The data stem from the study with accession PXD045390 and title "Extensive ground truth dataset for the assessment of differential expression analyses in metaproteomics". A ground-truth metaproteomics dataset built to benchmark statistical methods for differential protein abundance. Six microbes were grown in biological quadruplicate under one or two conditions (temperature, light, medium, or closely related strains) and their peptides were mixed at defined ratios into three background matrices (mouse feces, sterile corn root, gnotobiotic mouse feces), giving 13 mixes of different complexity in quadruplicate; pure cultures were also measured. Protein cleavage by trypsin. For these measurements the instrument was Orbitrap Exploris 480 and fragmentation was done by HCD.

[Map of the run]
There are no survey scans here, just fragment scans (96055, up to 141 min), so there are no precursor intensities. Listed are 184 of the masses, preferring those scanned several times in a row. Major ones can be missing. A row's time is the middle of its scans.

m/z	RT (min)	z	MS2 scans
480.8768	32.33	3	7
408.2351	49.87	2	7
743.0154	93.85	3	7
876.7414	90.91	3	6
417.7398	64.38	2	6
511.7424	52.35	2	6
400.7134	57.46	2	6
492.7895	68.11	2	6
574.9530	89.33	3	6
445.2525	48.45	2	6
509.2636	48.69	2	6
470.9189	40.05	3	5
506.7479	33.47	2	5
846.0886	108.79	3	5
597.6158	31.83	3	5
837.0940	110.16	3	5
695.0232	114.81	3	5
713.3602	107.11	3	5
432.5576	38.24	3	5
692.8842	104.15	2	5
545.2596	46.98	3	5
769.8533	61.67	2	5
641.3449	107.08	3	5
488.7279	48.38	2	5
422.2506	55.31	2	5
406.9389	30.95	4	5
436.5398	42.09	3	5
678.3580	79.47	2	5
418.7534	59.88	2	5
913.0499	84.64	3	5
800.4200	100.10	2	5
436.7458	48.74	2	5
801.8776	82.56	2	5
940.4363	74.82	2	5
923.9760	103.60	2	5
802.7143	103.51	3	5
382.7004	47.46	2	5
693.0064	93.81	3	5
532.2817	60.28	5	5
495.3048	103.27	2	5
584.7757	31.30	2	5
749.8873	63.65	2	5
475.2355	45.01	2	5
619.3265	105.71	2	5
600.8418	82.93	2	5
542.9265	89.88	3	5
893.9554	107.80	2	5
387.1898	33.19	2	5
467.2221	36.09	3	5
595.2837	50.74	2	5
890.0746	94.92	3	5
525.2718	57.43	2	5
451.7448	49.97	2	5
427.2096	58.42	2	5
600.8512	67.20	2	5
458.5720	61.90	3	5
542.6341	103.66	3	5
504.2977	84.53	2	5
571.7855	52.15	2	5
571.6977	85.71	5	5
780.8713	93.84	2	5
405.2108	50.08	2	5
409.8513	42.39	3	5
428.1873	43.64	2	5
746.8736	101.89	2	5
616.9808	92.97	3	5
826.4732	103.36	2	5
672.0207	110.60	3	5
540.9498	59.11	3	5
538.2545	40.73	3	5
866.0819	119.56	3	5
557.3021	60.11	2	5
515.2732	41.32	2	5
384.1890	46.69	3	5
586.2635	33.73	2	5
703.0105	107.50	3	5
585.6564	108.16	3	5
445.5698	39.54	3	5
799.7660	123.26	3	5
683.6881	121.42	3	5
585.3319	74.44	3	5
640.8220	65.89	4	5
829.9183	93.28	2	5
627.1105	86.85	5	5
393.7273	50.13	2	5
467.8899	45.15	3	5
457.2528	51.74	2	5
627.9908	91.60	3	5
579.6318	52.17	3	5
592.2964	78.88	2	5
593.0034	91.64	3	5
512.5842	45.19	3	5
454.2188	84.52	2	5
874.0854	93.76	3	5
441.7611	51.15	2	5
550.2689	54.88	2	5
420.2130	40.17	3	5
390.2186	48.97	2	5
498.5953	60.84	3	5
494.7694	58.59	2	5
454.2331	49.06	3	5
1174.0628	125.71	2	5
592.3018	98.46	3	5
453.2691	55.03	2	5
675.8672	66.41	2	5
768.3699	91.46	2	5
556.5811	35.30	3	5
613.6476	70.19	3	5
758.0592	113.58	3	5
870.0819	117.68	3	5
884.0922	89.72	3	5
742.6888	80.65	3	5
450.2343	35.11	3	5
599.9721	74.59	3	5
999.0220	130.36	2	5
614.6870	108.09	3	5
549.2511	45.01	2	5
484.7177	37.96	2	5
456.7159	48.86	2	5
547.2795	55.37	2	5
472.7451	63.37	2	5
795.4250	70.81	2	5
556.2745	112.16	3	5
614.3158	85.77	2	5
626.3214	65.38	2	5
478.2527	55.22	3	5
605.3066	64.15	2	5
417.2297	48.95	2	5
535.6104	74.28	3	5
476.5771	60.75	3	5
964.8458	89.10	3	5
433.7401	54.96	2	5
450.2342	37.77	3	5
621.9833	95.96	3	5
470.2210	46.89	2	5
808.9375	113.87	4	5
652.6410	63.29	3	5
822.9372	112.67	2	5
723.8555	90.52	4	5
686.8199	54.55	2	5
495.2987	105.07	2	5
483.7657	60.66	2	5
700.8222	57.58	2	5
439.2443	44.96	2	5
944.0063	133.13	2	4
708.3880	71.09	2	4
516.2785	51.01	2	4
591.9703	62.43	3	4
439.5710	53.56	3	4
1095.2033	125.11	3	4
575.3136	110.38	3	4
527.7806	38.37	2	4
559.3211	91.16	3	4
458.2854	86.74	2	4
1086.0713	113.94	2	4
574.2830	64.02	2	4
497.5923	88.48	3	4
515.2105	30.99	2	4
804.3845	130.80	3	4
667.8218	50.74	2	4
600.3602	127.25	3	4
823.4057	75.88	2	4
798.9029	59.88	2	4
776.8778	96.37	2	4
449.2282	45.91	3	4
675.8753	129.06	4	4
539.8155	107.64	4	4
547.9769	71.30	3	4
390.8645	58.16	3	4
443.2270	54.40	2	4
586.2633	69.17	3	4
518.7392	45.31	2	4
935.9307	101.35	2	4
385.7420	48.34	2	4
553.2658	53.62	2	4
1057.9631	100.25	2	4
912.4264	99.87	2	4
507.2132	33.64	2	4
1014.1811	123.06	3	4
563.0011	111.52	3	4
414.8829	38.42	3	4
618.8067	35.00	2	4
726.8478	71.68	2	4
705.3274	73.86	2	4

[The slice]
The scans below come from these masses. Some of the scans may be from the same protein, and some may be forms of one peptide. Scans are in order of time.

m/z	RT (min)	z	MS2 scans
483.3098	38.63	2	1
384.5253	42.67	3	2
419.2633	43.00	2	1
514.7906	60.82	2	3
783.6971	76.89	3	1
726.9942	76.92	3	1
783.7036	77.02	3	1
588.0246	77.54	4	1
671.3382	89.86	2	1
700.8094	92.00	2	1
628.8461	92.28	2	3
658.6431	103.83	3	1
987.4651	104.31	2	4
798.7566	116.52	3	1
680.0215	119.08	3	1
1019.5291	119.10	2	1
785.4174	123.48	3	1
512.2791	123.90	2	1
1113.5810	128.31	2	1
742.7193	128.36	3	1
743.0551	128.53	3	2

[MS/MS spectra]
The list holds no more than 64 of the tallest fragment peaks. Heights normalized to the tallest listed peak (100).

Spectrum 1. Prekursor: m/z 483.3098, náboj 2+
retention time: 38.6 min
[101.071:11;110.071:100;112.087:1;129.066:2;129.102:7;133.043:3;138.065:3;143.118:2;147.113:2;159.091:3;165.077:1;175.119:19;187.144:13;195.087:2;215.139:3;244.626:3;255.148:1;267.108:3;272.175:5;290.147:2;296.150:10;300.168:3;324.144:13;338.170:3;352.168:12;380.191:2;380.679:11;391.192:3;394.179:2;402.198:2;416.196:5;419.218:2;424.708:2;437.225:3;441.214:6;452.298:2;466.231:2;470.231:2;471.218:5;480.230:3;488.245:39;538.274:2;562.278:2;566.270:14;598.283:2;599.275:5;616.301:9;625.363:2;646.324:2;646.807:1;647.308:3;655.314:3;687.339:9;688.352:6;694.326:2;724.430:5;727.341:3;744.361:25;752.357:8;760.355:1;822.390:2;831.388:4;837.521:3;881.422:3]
Best hit: KLVLEHVK
Certainty: 0.95
Other possibilities: none close
From: Solute-binding component of ABC transporter (RL4651, Q1MAA5, Rhizobium johnstonii)
Assigned peaks: 110.071 = imm(H), 129.102 = y1-H2O, 147.113 = y1, 380.191 = internal-LEH, 625.363 = y5, 724.430 = y6, 837.521 = y7
Probable second peptide in the scan: HWIEHGAQPTDR (3+), giving 175.119 = y1, 290.147 = y2, 324.144 = b2, 391.192 = y3, 488.245 = y4, 566.270 = b4, 616.301 = y5, 687.339 = y6, 744.361 = y7, 760.355 = b6, 831.388 = b7, 881.422 = y8

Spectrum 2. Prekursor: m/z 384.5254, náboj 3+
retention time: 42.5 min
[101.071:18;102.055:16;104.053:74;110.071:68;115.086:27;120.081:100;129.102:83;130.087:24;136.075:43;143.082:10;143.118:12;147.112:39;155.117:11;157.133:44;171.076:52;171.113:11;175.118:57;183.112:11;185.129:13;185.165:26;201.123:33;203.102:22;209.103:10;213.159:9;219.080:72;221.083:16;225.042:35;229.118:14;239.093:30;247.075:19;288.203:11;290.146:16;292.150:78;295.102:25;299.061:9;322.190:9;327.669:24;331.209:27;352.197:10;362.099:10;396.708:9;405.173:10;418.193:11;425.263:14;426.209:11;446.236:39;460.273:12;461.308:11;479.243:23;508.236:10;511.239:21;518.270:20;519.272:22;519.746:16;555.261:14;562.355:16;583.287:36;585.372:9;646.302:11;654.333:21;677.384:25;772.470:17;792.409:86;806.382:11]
Best hit: LDMDDTSKVK
Certainty: 0.99
Other possibilities: none close
From: Solute-binding component of ABC transporter (RL4651, Q1MAA5, Rhizobium johnstonii)
Assigned peaks: 104.053 = imm(M), 129.102 = y1-H2O, 130.087 = y1-NH3, 147.112 = y1, 201.123 = a2, 229.118 = b2, 362.099 = internal-DMD, 396.708 = y7^2, 461.308 = y4, 519.746 = y9^2, 562.355 = y5, 677.384 = y6, 792.409 = y7

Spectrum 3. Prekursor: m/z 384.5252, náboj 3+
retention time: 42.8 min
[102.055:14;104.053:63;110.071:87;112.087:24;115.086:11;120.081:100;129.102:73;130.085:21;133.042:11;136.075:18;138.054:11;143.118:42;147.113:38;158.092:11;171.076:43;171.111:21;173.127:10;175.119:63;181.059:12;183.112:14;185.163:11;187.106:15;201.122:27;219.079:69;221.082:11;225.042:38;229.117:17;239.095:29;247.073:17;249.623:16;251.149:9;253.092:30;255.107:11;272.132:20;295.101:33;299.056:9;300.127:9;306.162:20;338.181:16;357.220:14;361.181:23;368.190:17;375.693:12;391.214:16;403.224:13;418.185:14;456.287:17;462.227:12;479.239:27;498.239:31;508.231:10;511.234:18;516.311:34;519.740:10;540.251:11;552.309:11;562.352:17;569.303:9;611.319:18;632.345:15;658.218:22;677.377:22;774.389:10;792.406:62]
Same precursor as scan 2 and at about the same time. Recurring here: that scan's b2, y1, y5, y6, y7 and y9^2.
Best hit: LDMDDTSKVK
Certainty: 0.99
Other possibilities: none close
From: Solute-binding component of ABC transporter (RL4651, Q1MAA5, Rhizobium johnstonii)
Assigned peaks: 104.053 = imm(M), 129.102 = y1-H2O, 130.085 = y1-NH3, 147.113 = y1, 201.122 = a2, 229.117 = b2, 462.227 = y8^2, 511.234 = y9-NH3^2, 519.740 = y9^2, 562.352 = y5, 677.377 = y6, 774.389 = y7-H2O, 792.406 = y7

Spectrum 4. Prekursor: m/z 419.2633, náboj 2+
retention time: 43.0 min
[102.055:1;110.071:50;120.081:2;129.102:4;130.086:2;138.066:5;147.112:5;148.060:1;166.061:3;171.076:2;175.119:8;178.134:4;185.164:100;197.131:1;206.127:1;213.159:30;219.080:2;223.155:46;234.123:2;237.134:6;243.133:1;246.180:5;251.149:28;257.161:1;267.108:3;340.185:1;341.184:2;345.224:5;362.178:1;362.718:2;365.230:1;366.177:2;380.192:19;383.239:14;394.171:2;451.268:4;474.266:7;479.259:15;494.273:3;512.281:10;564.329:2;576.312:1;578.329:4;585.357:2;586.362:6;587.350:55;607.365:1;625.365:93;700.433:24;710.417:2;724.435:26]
Relative to scan 1, this peptide measures about 128.09 Da lighter. The peaks in common include that scan's y1, y5 and y6.
Best hit: LVLEHVK
Certainty: 0.99
Other possibilities: none close
From: Solute-binding component of ABC transporter (RL4651, Q1MAA5, Rhizobium johnstonii)
Assigned peaks: 102.055 = imm(E), 110.071 = imm(H), 129.102 = y1-H2O, 130.086 = y1-NH3, 147.112 = y1, 185.164 = a2, 213.159 = b2, 237.134 = internal-HV, 243.133 = internal-LE, 246.180 = y2, 267.108 = internal-EH, 362.718 = y6^2, 365.230 = y3-H2O, 366.177 = internal-EHV, 380.192 = internal-LEH, 383.239 = y3, 479.259 = internal-VLEH, 494.273 = y4-H2O, 512.281 = y4, 625.365 = y5, 724.435 = y6

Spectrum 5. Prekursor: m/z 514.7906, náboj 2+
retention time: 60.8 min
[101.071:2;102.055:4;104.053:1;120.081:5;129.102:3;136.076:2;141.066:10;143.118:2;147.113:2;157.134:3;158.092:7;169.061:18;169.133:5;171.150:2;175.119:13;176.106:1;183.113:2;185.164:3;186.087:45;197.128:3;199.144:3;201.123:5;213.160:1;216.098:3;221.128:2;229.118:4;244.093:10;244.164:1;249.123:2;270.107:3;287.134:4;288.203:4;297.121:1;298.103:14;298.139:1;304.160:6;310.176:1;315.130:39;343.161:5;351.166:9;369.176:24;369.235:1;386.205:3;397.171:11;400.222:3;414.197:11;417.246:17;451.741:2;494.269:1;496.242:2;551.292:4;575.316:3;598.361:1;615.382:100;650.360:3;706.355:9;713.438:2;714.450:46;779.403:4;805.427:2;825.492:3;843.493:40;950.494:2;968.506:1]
Best hit: ANEVVVLER
Certainty: 0.99
Other possibilities: none close
From: Solute-binding component of ABC transporter (RL4651, Q1MAA5, Rhizobium johnstonii)
Assigned peaks: 102.055 = imm(E), 158.092 = a2, 169.061 = b2-NH3, 171.150 = internal-VV-CO, 175.119 = y1, 185.164 = internal-VL-CO, 186.087 = b2, 199.144 = internal-VV, 201.123 = internal-EV-CO, 213.160 = internal-VL, 216.098 = internal-NE-CO, 229.118 = internal-EV, 244.093 = internal-NE, 287.134 = a3, 297.121 = b3-H2O, 298.103 = b3-NH3, 304.160 = y2, 315.130 = b3, 343.161 = internal-NEV, 386.205 = a4, 397.171 = b4-NH3, 400.222 = y3-NH3, 414.197 = b4, 417.246 = y3, 496.242 = b5-NH3, 598.361 = y5-NH3, 615.382 = y5, 714.450 = y6, 843.493 = y7
Probable second peptide in the scan: FTEVGYVGR (2+), giving 249.123 = b2, 494.269 = y4, 551.292 = y5, 650.360 = y6, 779.403 = y7

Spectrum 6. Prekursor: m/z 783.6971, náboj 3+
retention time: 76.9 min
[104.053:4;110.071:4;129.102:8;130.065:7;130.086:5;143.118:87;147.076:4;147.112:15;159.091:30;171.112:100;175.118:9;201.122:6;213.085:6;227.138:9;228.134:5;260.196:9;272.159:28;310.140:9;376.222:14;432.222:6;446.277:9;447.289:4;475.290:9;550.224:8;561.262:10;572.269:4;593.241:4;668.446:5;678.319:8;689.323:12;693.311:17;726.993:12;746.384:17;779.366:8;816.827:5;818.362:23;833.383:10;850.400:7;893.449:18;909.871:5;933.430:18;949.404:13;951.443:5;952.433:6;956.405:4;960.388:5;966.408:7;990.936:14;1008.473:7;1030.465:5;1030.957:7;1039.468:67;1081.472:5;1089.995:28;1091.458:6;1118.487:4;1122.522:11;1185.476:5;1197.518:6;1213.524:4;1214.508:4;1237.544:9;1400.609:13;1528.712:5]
Best hit: AVTPDAEHKYDNDFGNEWLK
Certainty: 0.99
Other possibilities: none close
From: Solute-binding component of ABC transporter (RL4651, Q1MAA5, Rhizobium johnstonii)
Assigned peaks: 110.071 = imm(H), 129.102 = y1-H2O, 130.086 = y1-NH3, 143.118 = a2, 147.112 = y1, 159.091 = imm(W), 171.112 = b2, 201.122 = internal-VT, 213.085 = internal-PD, 260.196 = y2, 272.159 = b3, 446.277 = y3, 550.224 = internal-PDAEH, 678.319 = internal-PDAEHK, 693.311 = y17^3, 726.993 = y18^3, 746.384 = y6, 833.383 = y13^2, 893.449 = y7, 933.430 = y15^2, 990.936 = y16^2, 1008.473 = y8, 1030.465 = y17-H2O^2, 1030.957 = y17-NH3^2, 1039.468 = y17^2, 1081.472 = y18-NH3^2, 1089.995 = y18^2, 1122.522 = y9, 1237.544 = y10, 1400.609 = y11, 1528.712 = y12
Probable second peptide in the scan: IGEVHDGAATM[Oxidation]DWMEQEQER (3+), giving 175.118 = y1, 432.222 = y3, 561.262 = y4, 689.323 = y5, 779.366 = b8, 818.362 = y6, 850.400 = b9, 949.404 = y7

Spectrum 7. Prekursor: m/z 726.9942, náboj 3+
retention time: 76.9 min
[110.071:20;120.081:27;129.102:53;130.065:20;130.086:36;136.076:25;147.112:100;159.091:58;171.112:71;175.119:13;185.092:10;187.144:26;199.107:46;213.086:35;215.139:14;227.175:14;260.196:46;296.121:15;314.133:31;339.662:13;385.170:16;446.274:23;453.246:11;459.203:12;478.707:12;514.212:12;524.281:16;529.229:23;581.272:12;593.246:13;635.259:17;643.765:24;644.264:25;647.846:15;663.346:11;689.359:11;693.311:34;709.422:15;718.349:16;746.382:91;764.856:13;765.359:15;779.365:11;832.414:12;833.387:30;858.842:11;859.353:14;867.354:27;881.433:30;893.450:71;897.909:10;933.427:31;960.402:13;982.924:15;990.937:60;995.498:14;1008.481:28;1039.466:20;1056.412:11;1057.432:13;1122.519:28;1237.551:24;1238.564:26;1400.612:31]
Compared with scan 6, the neutral mass is about 170.11 Da lighter. Recurring here: scan 6's y9, y10, y11, y13^2, y15^2, y16^2, y17^2 and y17^3.
Best hit: TPDAEHKYDNDFGNEWLK
Certainty: 0.99
Other possibilities: none close
From: Solute-binding component of ABC transporter (RL4651, Q1MAA5, Rhizobium johnstonii)
Assigned peaks: 110.071 = imm(H), 120.081 = imm(F), 129.102 = y1-H2O, 130.086 = y1-NH3, 136.076 = imm(Y), 147.112 = y1, 159.091 = imm(W), 171.112 = a2, 185.092 = internal-PD-CO, 199.107 = b2, 213.086 = internal-PD, 260.196 = y2, 296.121 = b3-H2O, 314.133 = b3, 385.170 = b4, 446.274 = y3, 514.212 = b5, 529.229 = b9^2, 635.259 = b11-NH3^2, 643.765 = b11^2, 644.264 = b11^2+i, 689.359 = y5, 693.311 = y17^3, 746.382 = y6, 764.856 = y12^2, 765.359 = y12^2+i, 779.365 = b7, 833.387 = y13^2, 858.842 = b15-NH3^2, 867.354 = b15^2, 893.450 = y7, 897.909 = y14^2, 933.427 = y15^2, 960.402 = b16^2, 990.937 = y16^2, 1008.481 = y8, 1039.466 = y17^2, 1122.519 = y9, 1237.551 = y10, 1238.564 = y10+i, 1400.612 = y11

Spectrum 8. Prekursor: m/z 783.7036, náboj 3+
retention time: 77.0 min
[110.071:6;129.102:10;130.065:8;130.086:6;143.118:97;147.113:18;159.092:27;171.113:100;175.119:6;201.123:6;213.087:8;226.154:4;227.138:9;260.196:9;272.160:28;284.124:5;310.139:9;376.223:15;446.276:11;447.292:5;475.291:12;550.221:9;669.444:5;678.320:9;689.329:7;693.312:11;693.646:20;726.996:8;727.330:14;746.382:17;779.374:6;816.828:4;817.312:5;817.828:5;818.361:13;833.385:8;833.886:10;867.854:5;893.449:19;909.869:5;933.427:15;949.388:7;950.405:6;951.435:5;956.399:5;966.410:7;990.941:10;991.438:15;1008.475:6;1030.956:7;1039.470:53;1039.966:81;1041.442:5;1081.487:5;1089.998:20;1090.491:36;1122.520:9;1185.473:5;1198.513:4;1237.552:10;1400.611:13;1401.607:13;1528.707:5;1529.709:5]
The same precursor as scan 6 and at about the same time. Recurring here: that scan's y12, y13^2, y15^2, y16^2, y17^2, y17^3, y18^2 and y18^3.
Best hit: AVTPDAEHKYDNDFGNEWLK
Certainty: 0.90
Other possibilities: none close
From: Solute-binding component of ABC transporter (RL4651, Q1MAA5, Rhizobium johnstonii)
Assigned peaks: 110.071 = imm(H), 129.102 = y1-H2O, 130.086 = y1-NH3, 143.118 = a2, 147.113 = y1, 159.092 = imm(W), 171.113 = b2, 201.123 = internal-VT, 213.087 = internal-PD, 260.196 = y2, 272.160 = b3, 284.124 = internal-PDA, 446.276 = y3, 550.221 = internal-PDAEH, 678.320 = internal-PDAEHK, 693.312 = y17^3, 693.646 = y17^3+i, 726.996 = y18^3, 727.330 = y18^3+i, 746.382 = y6, 833.385 = y13^2, 833.886 = y13^2+i, 893.449 = y7, 933.427 = y15^2, 990.941 = y16^2, 991.438 = y16^2+i, 1008.475 = y8, 1030.956 = y17-NH3^2, 1039.470 = y17^2, 1039.966 = y17^2+i, 1089.998 = y18^2, 1090.491 = y18^2+i, 1122.520 = y9, 1237.552 = y10, 1400.611 = y11, 1401.607 = y11+i, 1528.707 = y12, 1529.709 = y12+i

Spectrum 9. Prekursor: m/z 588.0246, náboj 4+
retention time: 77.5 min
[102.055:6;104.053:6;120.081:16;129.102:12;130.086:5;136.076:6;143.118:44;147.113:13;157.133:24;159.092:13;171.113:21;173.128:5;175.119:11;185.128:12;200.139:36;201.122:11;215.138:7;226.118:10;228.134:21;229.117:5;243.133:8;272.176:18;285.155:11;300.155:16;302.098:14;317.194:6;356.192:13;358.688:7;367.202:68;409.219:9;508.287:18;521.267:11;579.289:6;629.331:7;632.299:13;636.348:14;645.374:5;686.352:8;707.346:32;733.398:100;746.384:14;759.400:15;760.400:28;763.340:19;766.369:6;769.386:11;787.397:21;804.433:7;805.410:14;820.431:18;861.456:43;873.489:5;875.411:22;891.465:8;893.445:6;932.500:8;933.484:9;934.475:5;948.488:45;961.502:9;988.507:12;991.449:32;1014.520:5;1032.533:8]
The same neutral mass as scan 6, at another charge. Shared peaks include that scan's b2, y1, y6 and y7.
Best hit: AVTPDAEHKYDNDFGNEWLK
Certainty: 0.60
Other possibilities: none close
From: Solute-binding component of ABC transporter (RL4651, Q1MAA5, Rhizobium johnstonii), if the peptide is right
Assigned peaks: 102.055 = imm(E), 120.081 = imm(F), 129.102 = y1-H2O, 130.086 = y1-NH3, 136.076 = imm(Y), 143.118 = a2, 147.113 = y1, 159.092 = imm(W), 171.113 = b2, 746.384 = y6, 893.445 = y7, 991.449 = y8-NH3
Probable second peptide in the scan: EFKVEATVGAPQVAYR (3+), giving 175.119 = y1, 409.219 = y3, 508.287 = y4, 636.348 = y5, 733.398 = y6, 804.433 = y7, 805.410 = b7, 861.456 = y8, 961.502 = b9, 1032.533 = b10

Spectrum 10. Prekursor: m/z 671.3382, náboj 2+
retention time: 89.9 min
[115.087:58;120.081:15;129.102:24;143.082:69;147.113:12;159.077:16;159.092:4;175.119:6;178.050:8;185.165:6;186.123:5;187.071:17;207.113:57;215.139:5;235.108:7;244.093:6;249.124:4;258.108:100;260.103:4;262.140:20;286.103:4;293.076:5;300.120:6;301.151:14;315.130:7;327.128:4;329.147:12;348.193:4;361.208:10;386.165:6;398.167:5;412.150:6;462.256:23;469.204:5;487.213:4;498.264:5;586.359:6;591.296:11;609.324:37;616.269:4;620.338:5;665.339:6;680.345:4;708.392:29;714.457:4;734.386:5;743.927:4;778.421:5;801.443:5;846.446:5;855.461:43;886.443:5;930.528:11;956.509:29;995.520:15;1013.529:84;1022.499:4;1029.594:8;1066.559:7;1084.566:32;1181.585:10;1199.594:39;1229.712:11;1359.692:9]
Best hit: AADAGTFVFTVDK
Certainty: 0.99
Other possibilities: none close
From: Solute-binding component of ABC transporter (RL4651, Q1MAA5, Rhizobium johnstonii)
Assigned peaks: 115.087 = a2, 120.081 = imm(F), 129.102 = y1-H2O, 143.082 = b2, 147.113 = y1, 159.077 = internal-GT, 187.071 = internal-AD, 244.093 = internal-DAG, 249.124 = internal-TF, 258.108 = b3, 262.140 = y2, 301.151 = a4, 315.130 = internal-ADAG, 329.147 = b4, 348.193 = internal-TFV, 361.208 = y3, 386.165 = b5, 462.256 = y4, 469.204 = b6-H2O, 487.213 = b6, 498.264 = y9-H2O^2, 591.296 = y11-H2O^2, 609.324 = y5, 616.269 = b7-H2O, 708.392 = y6, 855.461 = y7, 956.509 = y8, 995.520 = y9-H2O, 1013.529 = y9, 1066.559 = y10-H2O, 1084.566 = y10, 1181.585 = y11-H2O, 1199.594 = y11

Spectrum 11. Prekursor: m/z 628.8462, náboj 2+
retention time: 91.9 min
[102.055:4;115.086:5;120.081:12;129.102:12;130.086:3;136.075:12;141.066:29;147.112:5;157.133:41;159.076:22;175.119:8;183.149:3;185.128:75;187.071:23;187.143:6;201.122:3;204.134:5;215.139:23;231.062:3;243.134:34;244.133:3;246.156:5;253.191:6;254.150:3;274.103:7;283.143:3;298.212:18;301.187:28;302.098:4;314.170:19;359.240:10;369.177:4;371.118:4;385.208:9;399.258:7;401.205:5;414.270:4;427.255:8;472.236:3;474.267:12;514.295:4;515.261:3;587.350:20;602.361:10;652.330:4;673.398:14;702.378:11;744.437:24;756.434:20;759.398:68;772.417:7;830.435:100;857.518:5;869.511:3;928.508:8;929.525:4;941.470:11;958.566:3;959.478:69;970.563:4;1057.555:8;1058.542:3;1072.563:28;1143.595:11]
Best hit: LALEAGDIDIAR
Certainty: 0.99
Other possibilities: none close
From: Solute-binding component of ABC transporter (RL4651, Q1MAA5, Rhizobium johnstonii)
Assigned peaks: 102.055 = imm(E), 157.133 = a2, 175.119 = y1, 185.128 = b2, 215.139 = internal-LE-CO, 243.134 = internal-LE, 246.156 = y2, 298.212 = b3, 314.170 = internal-ALE, 359.240 = y3, 385.208 = internal-ALEA, 399.258 = a4, 427.255 = b4, 474.267 = y4, 587.350 = y5, 652.330 = b7-H2O, 702.378 = y6, 759.398 = y7, 830.435 = y8, 941.470 = y9-H2O, 959.478 = y9, 1072.563 = y10, 1143.595 = y11

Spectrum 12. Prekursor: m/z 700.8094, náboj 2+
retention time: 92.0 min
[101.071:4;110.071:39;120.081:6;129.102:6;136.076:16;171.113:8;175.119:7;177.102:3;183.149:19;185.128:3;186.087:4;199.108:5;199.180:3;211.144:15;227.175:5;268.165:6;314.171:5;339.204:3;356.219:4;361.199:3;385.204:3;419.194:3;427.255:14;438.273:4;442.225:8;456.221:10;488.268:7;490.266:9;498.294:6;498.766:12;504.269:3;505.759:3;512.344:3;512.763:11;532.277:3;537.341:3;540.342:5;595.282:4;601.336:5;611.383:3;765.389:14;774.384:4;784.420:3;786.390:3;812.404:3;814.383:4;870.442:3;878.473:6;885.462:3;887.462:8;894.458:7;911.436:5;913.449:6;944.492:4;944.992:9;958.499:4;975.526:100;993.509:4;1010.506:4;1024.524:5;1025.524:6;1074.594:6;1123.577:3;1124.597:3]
Best hit: YDNDFGNEWLK
Certainty: 0.60
Other possibilities: none close
From: Solute-binding component of ABC transporter (RL4651, Q1MAA5, Rhizobium johnstonii), if the peptide is right
Assigned peaks: 120.081 = imm(F), 129.102 = y1-H2O, 136.076 = imm(Y)
Probable second peptide in the scan: LPTGYIQNHVPLGLYQER (3+), giving 175.119 = y1, 211.144 = b2, 532.277 = b5, 595.282 = y4, 765.389 = y6, 878.473 = y7, 887.462 = b8, 975.526 = y8, 1024.524 = b9, 1074.594 = y9

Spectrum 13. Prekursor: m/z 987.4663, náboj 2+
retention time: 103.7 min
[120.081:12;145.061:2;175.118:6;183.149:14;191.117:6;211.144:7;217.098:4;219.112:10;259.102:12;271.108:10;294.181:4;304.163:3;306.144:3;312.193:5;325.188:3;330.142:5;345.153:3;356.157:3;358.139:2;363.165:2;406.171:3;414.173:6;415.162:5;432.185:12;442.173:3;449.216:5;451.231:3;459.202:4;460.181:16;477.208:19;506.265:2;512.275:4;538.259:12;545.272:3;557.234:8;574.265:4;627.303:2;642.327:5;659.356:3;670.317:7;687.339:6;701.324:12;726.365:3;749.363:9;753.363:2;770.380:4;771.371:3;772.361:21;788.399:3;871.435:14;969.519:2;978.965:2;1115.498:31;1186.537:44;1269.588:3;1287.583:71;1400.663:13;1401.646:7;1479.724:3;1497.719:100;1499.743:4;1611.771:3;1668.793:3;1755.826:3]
Best hit: FASGNPITAEDVAYSFER
Certainty: 0.99
Other possibilities: none close
From: Solute-binding component of ABC transporter (RL4651, Q1MAA5, Rhizobium johnstonii)
Assigned peaks: 120.081 = imm(F), 145.061 = internal-SG, 175.118 = y1, 183.149 = internal-PI-CO, 191.117 = a2, 211.144 = internal-PI, 219.112 = b2, 259.102 = internal-SGN, 294.181 = internal-PIT-H2O, 304.163 = y2, 306.144 = b3, 312.193 = internal-PIT, 325.188 = internal-NPI, 330.142 = internal-ASGN, 345.153 = b4-H2O, 356.157 = internal-SGNP, 363.165 = b4, 449.216 = a5, 451.231 = y3, 459.202 = b5-H2O, 460.181 = b5-NH3, 477.208 = b5, 512.275 = internal-PITAE, 538.259 = y4, 557.234 = b6-NH3, 574.265 = b6, 670.317 = b7-NH3, 687.339 = b7, 701.324 = y5, 749.363 = y13^2, 770.380 = b8-H2O, 771.371 = b8-NH3, 772.361 = y6, 788.399 = b8, 871.435 = y7, 1115.498 = y9, 1186.537 = y10, 1287.583 = y11, 1400.663 = y12, 1479.724 = y13-H2O, 1497.719 = y13, 1611.771 = y14, 1668.793 = y15, 1755.826 = y16

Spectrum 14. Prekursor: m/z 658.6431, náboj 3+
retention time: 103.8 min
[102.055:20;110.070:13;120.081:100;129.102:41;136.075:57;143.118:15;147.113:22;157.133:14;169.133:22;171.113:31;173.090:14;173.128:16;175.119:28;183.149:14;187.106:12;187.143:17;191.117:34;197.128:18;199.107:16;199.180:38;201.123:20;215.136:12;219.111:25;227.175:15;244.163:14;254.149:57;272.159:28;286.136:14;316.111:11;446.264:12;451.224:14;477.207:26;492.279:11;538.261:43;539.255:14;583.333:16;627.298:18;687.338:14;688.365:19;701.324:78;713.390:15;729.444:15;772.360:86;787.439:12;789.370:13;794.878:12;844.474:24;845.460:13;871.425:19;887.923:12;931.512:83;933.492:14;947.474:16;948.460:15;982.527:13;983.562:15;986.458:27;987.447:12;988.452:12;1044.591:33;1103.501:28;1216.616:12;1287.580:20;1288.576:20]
The same neutral mass as scan 13, at another charge and at about the same time. Recurring here: that scan's b7, y1, y3, y4, y5, y6, y7 and y11.
Best hit: FASGNPITAEDVAYSFER
Certainty: 0.99
Other possibilities: none close
From: Solute-binding component of ABC transporter (RL4651, Q1MAA5, Rhizobium johnstonii)
Assigned peaks: 102.055 = imm(E), 120.081 = imm(F), 136.075 = imm(Y), 175.119 = y1, 191.117 = a2, 219.111 = b2, 316.111 = internal-AED, 451.224 = y3, 477.207 = b5, 538.261 = y4, 627.298 = internal-PITAED, 687.338 = b7, 701.324 = y5, 772.360 = y6, 871.425 = y7, 986.458 = y8, 1103.501 = b11, 1287.580 = y11, 1288.576 = y11+i
Probable second peptide in the scan: ASILSDGAEVLLK (2+), giving 147.113 = y1, 272.159 = b3, 729.444 = y7, 844.474 = y8, 931.512 = y9, 1044.591 = y10

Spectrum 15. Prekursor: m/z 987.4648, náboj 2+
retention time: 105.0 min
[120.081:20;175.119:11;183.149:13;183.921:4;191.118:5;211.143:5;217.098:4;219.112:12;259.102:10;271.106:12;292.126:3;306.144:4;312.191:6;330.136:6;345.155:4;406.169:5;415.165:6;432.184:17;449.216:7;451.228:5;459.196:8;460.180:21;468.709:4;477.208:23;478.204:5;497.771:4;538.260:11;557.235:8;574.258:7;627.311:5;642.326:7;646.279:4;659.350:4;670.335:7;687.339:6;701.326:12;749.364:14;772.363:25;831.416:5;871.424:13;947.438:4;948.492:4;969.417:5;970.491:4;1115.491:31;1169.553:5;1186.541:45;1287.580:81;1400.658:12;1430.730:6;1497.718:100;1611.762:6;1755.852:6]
The same precursor as scan 13. Shared peaks include that scan's y7, y9, y10, y11, y12, y13, y13^2 and y14.
Best hit: FASGNPITAEDVAYSFER
Certainty: 0.99
Other possibilities: none close
From: Solute-binding component of ABC transporter (RL4651, Q1MAA5, Rhizobium johnstonii)
Assigned peaks: 120.081 = imm(F), 175.119 = y1, 183.149 = internal-PI-CO, 191.118 = a2, 211.143 = internal-PI, 219.112 = b2, 259.102 = internal-SGN, 306.144 = b3, 312.191 = internal-PIT, 345.155 = b4-H2O, 449.216 = a5, 451.228 = y3, 459.196 = b5-H2O, 460.180 = b5-NH3, 477.208 = b5, 538.260 = y4, 557.235 = b6-NH3, 574.258 = b6, 659.350 = a7, 687.339 = b7, 701.326 = y5, 749.364 = y13^2, 772.363 = y6, 871.424 = y7, 969.417 = y8-NH3, 1115.491 = y9, 1186.541 = y10, 1287.580 = y11, 1400.658 = y12, 1497.718 = y13, 1611.762 = y14

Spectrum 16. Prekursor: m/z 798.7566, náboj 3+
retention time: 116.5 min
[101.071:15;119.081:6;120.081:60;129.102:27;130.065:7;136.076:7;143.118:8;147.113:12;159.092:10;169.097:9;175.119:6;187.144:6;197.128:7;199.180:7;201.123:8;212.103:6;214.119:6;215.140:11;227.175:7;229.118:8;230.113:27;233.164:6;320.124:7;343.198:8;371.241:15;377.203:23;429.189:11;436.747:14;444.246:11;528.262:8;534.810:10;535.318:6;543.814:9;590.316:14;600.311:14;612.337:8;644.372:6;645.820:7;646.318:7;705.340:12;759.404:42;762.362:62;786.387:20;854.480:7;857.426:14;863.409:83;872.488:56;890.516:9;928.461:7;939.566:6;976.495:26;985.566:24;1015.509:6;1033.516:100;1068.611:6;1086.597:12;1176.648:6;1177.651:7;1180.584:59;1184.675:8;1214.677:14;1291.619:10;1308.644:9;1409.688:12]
Best hit: LDKSPAFILTQFGLTGDNVTEK
Certainty: 0.99
Other possibilities: none close
From: Solute-binding component of ABC transporter (RL4651, Q1MAA5, Rhizobium johnstonii)
Assigned peaks: 101.071 = imm(Q), 120.081 = imm(F), 129.102 = y1-H2O, 147.113 = y1, 169.097 = internal-PA, 187.144 = internal-LT-CO, 197.128 = internal-LT-H2O, 199.180 = internal-IL-CO, 201.123 = a2, 212.103 = internal-TQ-H2O, 214.119 = internal-NV, 215.140 = internal-LT, 227.175 = internal-IL, 229.118 = b2, 230.113 = internal-TQ, 343.198 = internal-LTQ, 377.203 = y3, 436.747 = b8^2, 444.246 = b4, 534.810 = b10-H2O^2, 543.814 = b10^2, 590.316 = y5, 612.337 = b6, 645.820 = y12-H2O^2, 646.318 = y12-NH3^2, 705.340 = y6, 759.404 = b7, 762.362 = y7, 854.480 = b8-H2O, 863.409 = y8, 872.488 = b8, 976.495 = y9, 985.566 = b9, 1015.509 = y10-H2O, 1033.516 = y10, 1068.611 = b10-H2O, 1180.584 = y11, 1214.677 = b11, 1291.619 = y12-NH3, 1308.644 = y12, 1409.688 = y13
Probable second peptide in the scan: ADIEVFQNMTGTTGAAWNDPVR (3+), giving 175.119 = y1, 371.241 = y3, 528.262 = b5, 600.311 = y5, 786.387 = y6, 857.426 = y7, 928.461 = y8

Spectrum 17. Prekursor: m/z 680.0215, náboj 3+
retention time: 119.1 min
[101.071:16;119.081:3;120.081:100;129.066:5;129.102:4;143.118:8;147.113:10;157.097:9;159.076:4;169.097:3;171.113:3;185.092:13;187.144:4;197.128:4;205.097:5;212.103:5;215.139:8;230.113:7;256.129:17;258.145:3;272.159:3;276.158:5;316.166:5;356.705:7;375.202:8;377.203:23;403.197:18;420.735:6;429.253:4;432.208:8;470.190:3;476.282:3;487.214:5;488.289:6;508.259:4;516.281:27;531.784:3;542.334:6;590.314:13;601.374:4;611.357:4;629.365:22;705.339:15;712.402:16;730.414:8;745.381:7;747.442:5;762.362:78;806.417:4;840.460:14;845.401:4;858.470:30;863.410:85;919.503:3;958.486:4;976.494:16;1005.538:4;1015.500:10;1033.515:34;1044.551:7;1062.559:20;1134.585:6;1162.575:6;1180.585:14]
Against scan 16, this peptide measures about 356.21 Da lighter. Shared peaks include that scan's y3, y5, y6, y7, y8, y9, y10 and y11. Shifted by that mass: that scan's b6 to 256.129 (b3 here), b7 to 403.197 (b4 here), b8 to 516.281 (b5 here), b9 to 629.365 (b6 here), b11 to 858.470 (b8 here).
Best hit: SPAFILTQFGLTGDNVTEK
Certainty: 0.99
Other possibilities: none close
From: Solute-binding component of ABC transporter (RL4651, Q1MAA5, Rhizobium johnstonii)
Assigned peaks: 101.071 = imm(Q), 120.081 = imm(F), 129.102 = y1-H2O, 143.118 = internal-GL-CO, 147.113 = y1, 157.097 = a2, 159.076 = internal-TG, 169.097 = internal-PA, 171.113 = internal-GL, 185.092 = b2, 187.144 = internal-LT-CO, 197.128 = internal-LT-H2O, 205.097 = internal-FG, 212.103 = internal-TQ-H2O, 215.139 = internal-LT, 230.113 = internal-TQ, 256.129 = b3, 258.145 = y2-H2O, 272.159 = internal-GLT, 276.158 = y2, 316.166 = internal-PAF, 375.202 = a4, 377.203 = y3, 403.197 = b4, 429.253 = internal-PAFI, 432.208 = y8^2, 488.289 = a5, 508.259 = y10-H2O^2, 516.281 = b5, 542.334 = internal-PAFIL, 590.314 = y5, 601.374 = a6, 611.357 = b6-H2O, 629.365 = b6, 705.339 = y6, 712.402 = b7-H2O, 730.414 = b7, 762.362 = y7, 840.460 = b8-H2O, 845.401 = y8-H2O, 858.470 = b8, 863.410 = y8, 958.486 = y9-H2O, 976.494 = y9, 1005.538 = b9, 1015.500 = y10-H2O, 1033.515 = y10, 1044.551 = b10-H2O, 1062.559 = b10, 1162.575 = y11-H2O, 1180.585 = y11

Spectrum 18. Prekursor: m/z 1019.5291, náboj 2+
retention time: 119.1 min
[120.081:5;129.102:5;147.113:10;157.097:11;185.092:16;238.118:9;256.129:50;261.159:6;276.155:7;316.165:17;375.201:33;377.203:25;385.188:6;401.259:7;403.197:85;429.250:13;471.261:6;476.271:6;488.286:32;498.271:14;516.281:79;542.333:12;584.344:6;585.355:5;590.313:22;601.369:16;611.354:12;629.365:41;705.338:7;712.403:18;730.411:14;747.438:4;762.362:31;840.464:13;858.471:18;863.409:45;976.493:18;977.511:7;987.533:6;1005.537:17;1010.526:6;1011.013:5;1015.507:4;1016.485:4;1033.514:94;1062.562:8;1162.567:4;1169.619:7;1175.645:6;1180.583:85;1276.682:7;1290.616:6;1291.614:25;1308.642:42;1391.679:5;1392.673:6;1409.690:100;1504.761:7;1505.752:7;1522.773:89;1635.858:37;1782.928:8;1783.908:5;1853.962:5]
Same neutral mass as scan 17, in a different charge state and at about the same time. Recurring here: scan 17's y3, y5, y6, y7, y8, y9, y10 and y11.
Best hit: SPAFILTQFGLTGDNVTEK
Certainty: 0.99
Other possibilities: none close
From: Solute-binding component of ABC transporter (RL4651, Q1MAA5, Rhizobium johnstonii)
Assigned peaks: 120.081 = imm(F), 129.102 = y1-H2O, 147.113 = y1, 157.097 = a2, 185.092 = b2, 238.118 = b3-H2O, 256.129 = b3, 261.159 = internal-FI, 276.155 = y2, 316.165 = internal-PAF, 375.201 = a4, 377.203 = y3, 385.188 = b4-H2O, 403.197 = b4, 429.250 = internal-PAFI, 476.271 = y4, 488.286 = a5, 498.271 = b5-H2O, 516.281 = b5, 542.333 = internal-PAFIL, 590.313 = y5, 601.369 = a6, 611.354 = b6-H2O, 629.365 = b6, 705.338 = y6, 712.403 = b7-H2O, 730.411 = b7, 762.362 = y7, 840.464 = b8-H2O, 858.471 = b8, 863.409 = y8, 976.493 = y9, 987.533 = b9-H2O, 1005.537 = b9, 1010.526 = prec-H2O^2, 1011.013 = prec-NH3^2, 1015.507 = y10-H2O, 1016.485 = y10-NH3, 1033.514 = y10, 1062.562 = b10, 1162.567 = y11-H2O, 1175.645 = b11, 1180.583 = y11, 1276.682 = b12, 1291.614 = y12-NH3, 1308.642 = y12, 1391.679 = y13-H2O, 1392.673 = y13-NH3, 1409.690 = y13, 1504.761 = y14-H2O, 1505.752 = y14-NH3, 1522.773 = y14, 1635.858 = y15, 1782.928 = y16, 1853.962 = y17

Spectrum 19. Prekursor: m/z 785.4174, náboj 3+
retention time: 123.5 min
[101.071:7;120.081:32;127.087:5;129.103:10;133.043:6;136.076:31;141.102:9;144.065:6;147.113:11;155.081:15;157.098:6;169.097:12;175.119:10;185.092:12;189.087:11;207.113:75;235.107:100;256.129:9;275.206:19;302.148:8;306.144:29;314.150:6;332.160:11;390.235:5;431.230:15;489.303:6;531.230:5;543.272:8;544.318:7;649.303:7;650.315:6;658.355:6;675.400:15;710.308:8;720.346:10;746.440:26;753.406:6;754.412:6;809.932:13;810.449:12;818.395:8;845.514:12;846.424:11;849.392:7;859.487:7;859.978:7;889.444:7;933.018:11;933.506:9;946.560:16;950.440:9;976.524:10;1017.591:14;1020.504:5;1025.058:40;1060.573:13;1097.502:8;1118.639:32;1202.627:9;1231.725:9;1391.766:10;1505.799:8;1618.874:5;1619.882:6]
Best hit: AYAPSFVLNC[Carbamidomethyl]LTATVASVVDKK
Certainty: 0.99
Other possibilities: none close
From: Solute-binding component of ABC transporter (RL4651, Q1MAA5, Rhizobium johnstonii)
Assigned peaks: 120.081 = imm(F), 129.103 = y1-H2O, 133.043 = imm(C(cam)), 136.076 = imm(Y), 141.102 = internal-AP-CO, 147.113 = y1, 157.098 = internal-PS-CO, 169.097 = internal-AP, 185.092 = internal-PS, 207.113 = a2, 235.107 = b2, 256.129 = internal-APS, 275.206 = y2, 306.144 = b3, 332.160 = internal-YAP, 390.235 = y3, 431.230 = internal-PSFV, 489.303 = y4, 658.355 = internal-PSFVLN, 675.400 = y6, 746.440 = y7, 753.406 = y14^2, 809.932 = y15^2, 845.514 = y8, 859.487 = y16^2, 933.018 = y17^2, 946.560 = y9, 976.524 = y18^2, 1017.591 = y10, 1025.058 = y19^2, 1060.573 = y20^2, 1118.639 = y11, 1231.725 = y12, 1391.766 = y13, 1505.799 = y14, 1618.874 = y15, 1619.882 = y15+i

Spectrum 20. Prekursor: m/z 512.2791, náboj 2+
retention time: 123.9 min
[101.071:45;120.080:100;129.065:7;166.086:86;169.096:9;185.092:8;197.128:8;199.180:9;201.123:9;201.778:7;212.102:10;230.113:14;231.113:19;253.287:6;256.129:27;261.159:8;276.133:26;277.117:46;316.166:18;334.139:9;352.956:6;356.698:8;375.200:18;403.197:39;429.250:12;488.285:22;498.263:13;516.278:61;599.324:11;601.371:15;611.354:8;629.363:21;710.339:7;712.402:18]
Against scan 17, the neutral mass is about 1014.50 Da lighter. Shared peaks include scan 17's b2, b3, b4, b5 and b6. Shifted by that mass: scan 17's y11 to 166.086 (y1 here).
Best hit: SPAFILTQF
Certainty: 0.99
Other possibilities: none close
From: Solute-binding component of ABC transporter (RL4651, Q1MAA5, Rhizobium johnstonii)
Assigned peaks: 101.071 = imm(Q), 120.080 = imm(F), 166.086 = y1, 169.096 = internal-PA, 185.092 = b2, 212.102 = internal-TQ-H2O, 230.113 = internal-TQ, 256.129 = b3, 261.159 = internal-FI, 276.133 = y2-H2O, 277.117 = y2-NH3, 316.166 = internal-PAF, 375.200 = a4, 403.197 = b4, 429.250 = internal-PAFI, 488.285 = a5, 516.278 = b5, 601.371 = a6, 611.354 = b6-H2O, 629.363 = b6, 712.402 = b7-H2O

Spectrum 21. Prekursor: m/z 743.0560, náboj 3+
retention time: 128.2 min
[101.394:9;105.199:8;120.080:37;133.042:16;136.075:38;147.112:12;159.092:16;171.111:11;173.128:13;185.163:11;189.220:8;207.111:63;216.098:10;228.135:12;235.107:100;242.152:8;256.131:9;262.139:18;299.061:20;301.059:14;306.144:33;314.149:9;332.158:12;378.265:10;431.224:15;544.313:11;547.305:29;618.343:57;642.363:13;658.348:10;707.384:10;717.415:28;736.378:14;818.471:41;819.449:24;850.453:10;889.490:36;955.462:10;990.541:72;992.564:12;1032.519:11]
Best hit: AYAPSFVLNC[Carbamidomethyl]LTATVASVVDK selected as M+1
Certainty: 0.98
Other possibilities: none close
From: Solute-binding component of ABC transporter (RL4651, Q1MAA5, Rhizobium johnstonii)
Assigned peaks: 120.080 = imm(F), 133.042 = imm(C(cam)), 136.075 = imm(Y), 147.112 = y1, 171.111 = internal-VA, 207.111 = a2, 228.135 = internal-LN, 235.107 = b2, 262.139 = y2, 306.144 = b3, 332.158 = internal-YAP, 431.224 = internal-PSFV, 544.313 = internal-PSFVL, 547.305 = y5, 618.343 = y6, 658.348 = internal-PSFVLN, 717.415 = y7, 818.471 = y8, 889.490 = y9, 990.541 = y10

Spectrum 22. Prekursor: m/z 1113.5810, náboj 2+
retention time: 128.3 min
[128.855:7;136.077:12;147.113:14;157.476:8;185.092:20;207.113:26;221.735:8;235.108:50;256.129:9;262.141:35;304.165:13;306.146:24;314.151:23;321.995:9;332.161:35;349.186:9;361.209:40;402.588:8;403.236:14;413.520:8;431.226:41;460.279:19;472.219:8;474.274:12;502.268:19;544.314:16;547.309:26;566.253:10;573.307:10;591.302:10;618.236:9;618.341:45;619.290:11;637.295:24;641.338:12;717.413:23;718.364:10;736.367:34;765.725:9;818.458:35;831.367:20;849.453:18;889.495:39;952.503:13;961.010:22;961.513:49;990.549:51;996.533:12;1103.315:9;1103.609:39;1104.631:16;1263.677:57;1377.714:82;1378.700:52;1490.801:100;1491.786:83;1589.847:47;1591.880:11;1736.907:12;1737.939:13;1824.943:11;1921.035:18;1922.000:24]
Relative to scan 19, this peptide measures about 128.08 Da lighter. Recurring here: that scan's b2, b3 and y1. Shifted by that mass: that scan's y6 to 547.309 (y5 here), y9 to 818.458 (y8 here), y10 to 889.495 (y9 here), y11 to 990.549 (y10 here), y13 to 1263.677 (y12 here).
Best hit: AYAPSFVLNC[Carbamidomethyl]LTATVASVVDK
Certainty: 0.99
Other possibilities: none close
From: Solute-binding component of ABC transporter (RL4651, Q1MAA5, Rhizobium johnstonii)
Assigned peaks: 136.077 = imm(Y), 147.113 = y1, 185.092 = internal-PS, 207.113 = a2, 235.108 = b2, 256.129 = internal-APS, 262.141 = y2, 306.146 = b3, 332.161 = internal-YAP, 361.209 = y3, 460.279 = y4, 472.219 = b5-H2O, 474.274 = internal-FVLN, 544.314 = internal-PSFVL, 547.309 = y5, 618.341 = y6, 619.290 = b6-H2O, 637.295 = b6, 717.413 = y7, 718.364 = b7-H2O, 736.367 = b7, 818.458 = y8, 849.453 = b8, 889.495 = y9, 952.503 = y18-NH3^2, 961.010 = y18^2, 961.513 = y18^2+i, 990.549 = y10, 996.533 = y19^2, 1103.609 = y11, 1263.677 = y12, 1377.714 = y13, 1490.801 = y14, 1589.847 = y15, 1736.907 = y16, 1921.035 = y18

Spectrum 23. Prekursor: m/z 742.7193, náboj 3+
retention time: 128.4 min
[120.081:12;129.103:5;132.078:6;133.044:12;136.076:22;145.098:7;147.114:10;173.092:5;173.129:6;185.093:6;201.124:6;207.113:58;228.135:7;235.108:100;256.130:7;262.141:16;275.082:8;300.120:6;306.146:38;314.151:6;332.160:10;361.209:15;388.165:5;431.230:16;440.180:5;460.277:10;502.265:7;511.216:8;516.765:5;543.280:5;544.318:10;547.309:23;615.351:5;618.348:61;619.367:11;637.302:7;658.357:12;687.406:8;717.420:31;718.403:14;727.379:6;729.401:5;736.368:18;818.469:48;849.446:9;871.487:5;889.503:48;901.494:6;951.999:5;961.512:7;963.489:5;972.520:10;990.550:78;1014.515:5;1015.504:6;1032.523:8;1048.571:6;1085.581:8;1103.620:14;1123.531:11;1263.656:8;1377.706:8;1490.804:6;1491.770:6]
Same neutral mass as scan 22, at another charge and at about the same time. Shared peaks include that scan's y7, y8, y9, y10, y11, y12, y13 and y14.
Best hit: AYAPSFVLNC[Carbamidomethyl]LTATVASVVDK
Certainty: 0.99
Other possibilities: none close
From: Solute-binding component of ABC transporter (RL4651, Q1MAA5, Rhizobium johnstonii)
Assigned peaks: 120.081 = imm(F), 129.103 = y1-H2O, 133.044 = imm(C(cam)), 136.076 = imm(Y), 145.098 = internal-TA-CO, 147.114 = y1, 173.092 = internal-TA, 173.129 = internal-TV-CO, 185.093 = internal-PS, 201.124 = internal-TV, 207.113 = a2, 228.135 = internal-LN, 235.108 = b2, 256.130 = internal-APS, 262.141 = y2, 275.082 = internal-NC[Carbamidomethyl], 306.146 = b3, 332.160 = internal-YAP, 361.209 = y3, 388.165 = internal-LNC[Carbamidomethyl], 431.230 = internal-PSFV, 460.277 = y4, 544.318 = internal-PSFVL, 547.309 = y5, 618.348 = y6, 637.302 = b6, 658.357 = internal-PSFVLN, 717.420 = y7, 736.368 = b7, 818.469 = y8, 849.446 = b8, 871.487 = y9-H2O, 889.503 = y9, 951.999 = y18-H2O^2, 963.489 = b9, 990.550 = y10, 1103.620 = y11, 1123.531 = b10, 1263.656 = y12, 1377.706 = y13, 1490.804 = y14

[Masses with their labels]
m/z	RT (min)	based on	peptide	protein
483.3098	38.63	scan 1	KLVLEHVK	Solute-binding component of ABC transporter (Q1MAA5)
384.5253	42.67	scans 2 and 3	LDMDDTSKVK	Solute-binding component of ABC transporter (Q1MAA5)
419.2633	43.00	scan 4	LVLEHVK	Solute-binding component of ABC transporter (Q1MAA5)
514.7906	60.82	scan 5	ANEVVVLER	Solute-binding component of ABC transporter (Q1MAA5)
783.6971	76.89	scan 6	AVTPDAEHKYDNDFGNEWLK	Solute-binding component of ABC transporter (Q1MAA5)
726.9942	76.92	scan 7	TPDAEHKYDNDFGNEWLK	Solute-binding component of ABC transporter (Q1MAA5)
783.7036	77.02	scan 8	AVTPDAEHKYDNDFGNEWLK	Solute-binding component of ABC transporter (Q1MAA5)
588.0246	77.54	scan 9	AVTPDAEHKYDNDFGNEWLK (uncertain)	Solute-binding component of ABC transporter (Q1MAA5), if the peptide is right
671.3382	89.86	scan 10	AADAGTFVFTVDK	Solute-binding component of ABC transporter (Q1MAA5)
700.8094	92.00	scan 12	YDNDFGNEWLK (uncertain)	Solute-binding component of ABC transporter (Q1MAA5), if the peptide is right
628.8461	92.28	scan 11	LALEAGDIDIAR	Solute-binding component of ABC transporter (Q1MAA5)
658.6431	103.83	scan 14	FASGNPITAEDVAYSFER	Solute-binding component of ABC transporter (Q1MAA5)
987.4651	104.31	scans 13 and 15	FASGNPITAEDVAYSFER	Solute-binding component of ABC transporter (Q1MAA5)
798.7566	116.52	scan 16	LDKSPAFILTQFGLTGDNVTEK	Solute-binding component of ABC transporter (Q1MAA5)
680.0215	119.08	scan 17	SPAFILTQFGLTGDNVTEK	Solute-binding component of ABC transporter (Q1MAA5)
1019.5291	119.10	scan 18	SPAFILTQFGLTGDNVTEK	Solute-binding component of ABC transporter (Q1MAA5)
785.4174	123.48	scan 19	AYAPSFVLNC[Carbamidomethyl]LTATVASVVDKK	Solute-binding component of ABC transporter (Q1MAA5)
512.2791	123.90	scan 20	SPAFILTQF	Solute-binding component of ABC transporter (Q1MAA5)
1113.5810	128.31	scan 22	AYAPSFVLNC[Carbamidomethyl]LTATVASVVDK	Solute-binding component of ABC transporter (Q1MAA5)
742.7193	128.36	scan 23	AYAPSFVLNC[Carbamidomethyl]LTATVASVVDK	Solute-binding component of ABC transporter (Q1MAA5)
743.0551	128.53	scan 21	AYAPSFVLNC[Carbamidomethyl]LTATVASVVDK selected as M+1	Solute-binding component of ABC transporter (Q1MAA5)

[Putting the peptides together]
- Scans 1, 2, 3, 4, 5, 6, 7, 8, 10, 11, 13, 14, 15, 16, 17, 18, 19, 20, 21, 22 and 23: 14 peptides of Solute-binding component of ABC transporter (RL4651, Q1MAA5, Rhizobium johnstonii). These scans cover residues 72-81, 107-124, 128-149, 152-213, 229-237 and 264-275 of its 545 residues. Scans 9 and 12 may belong here too.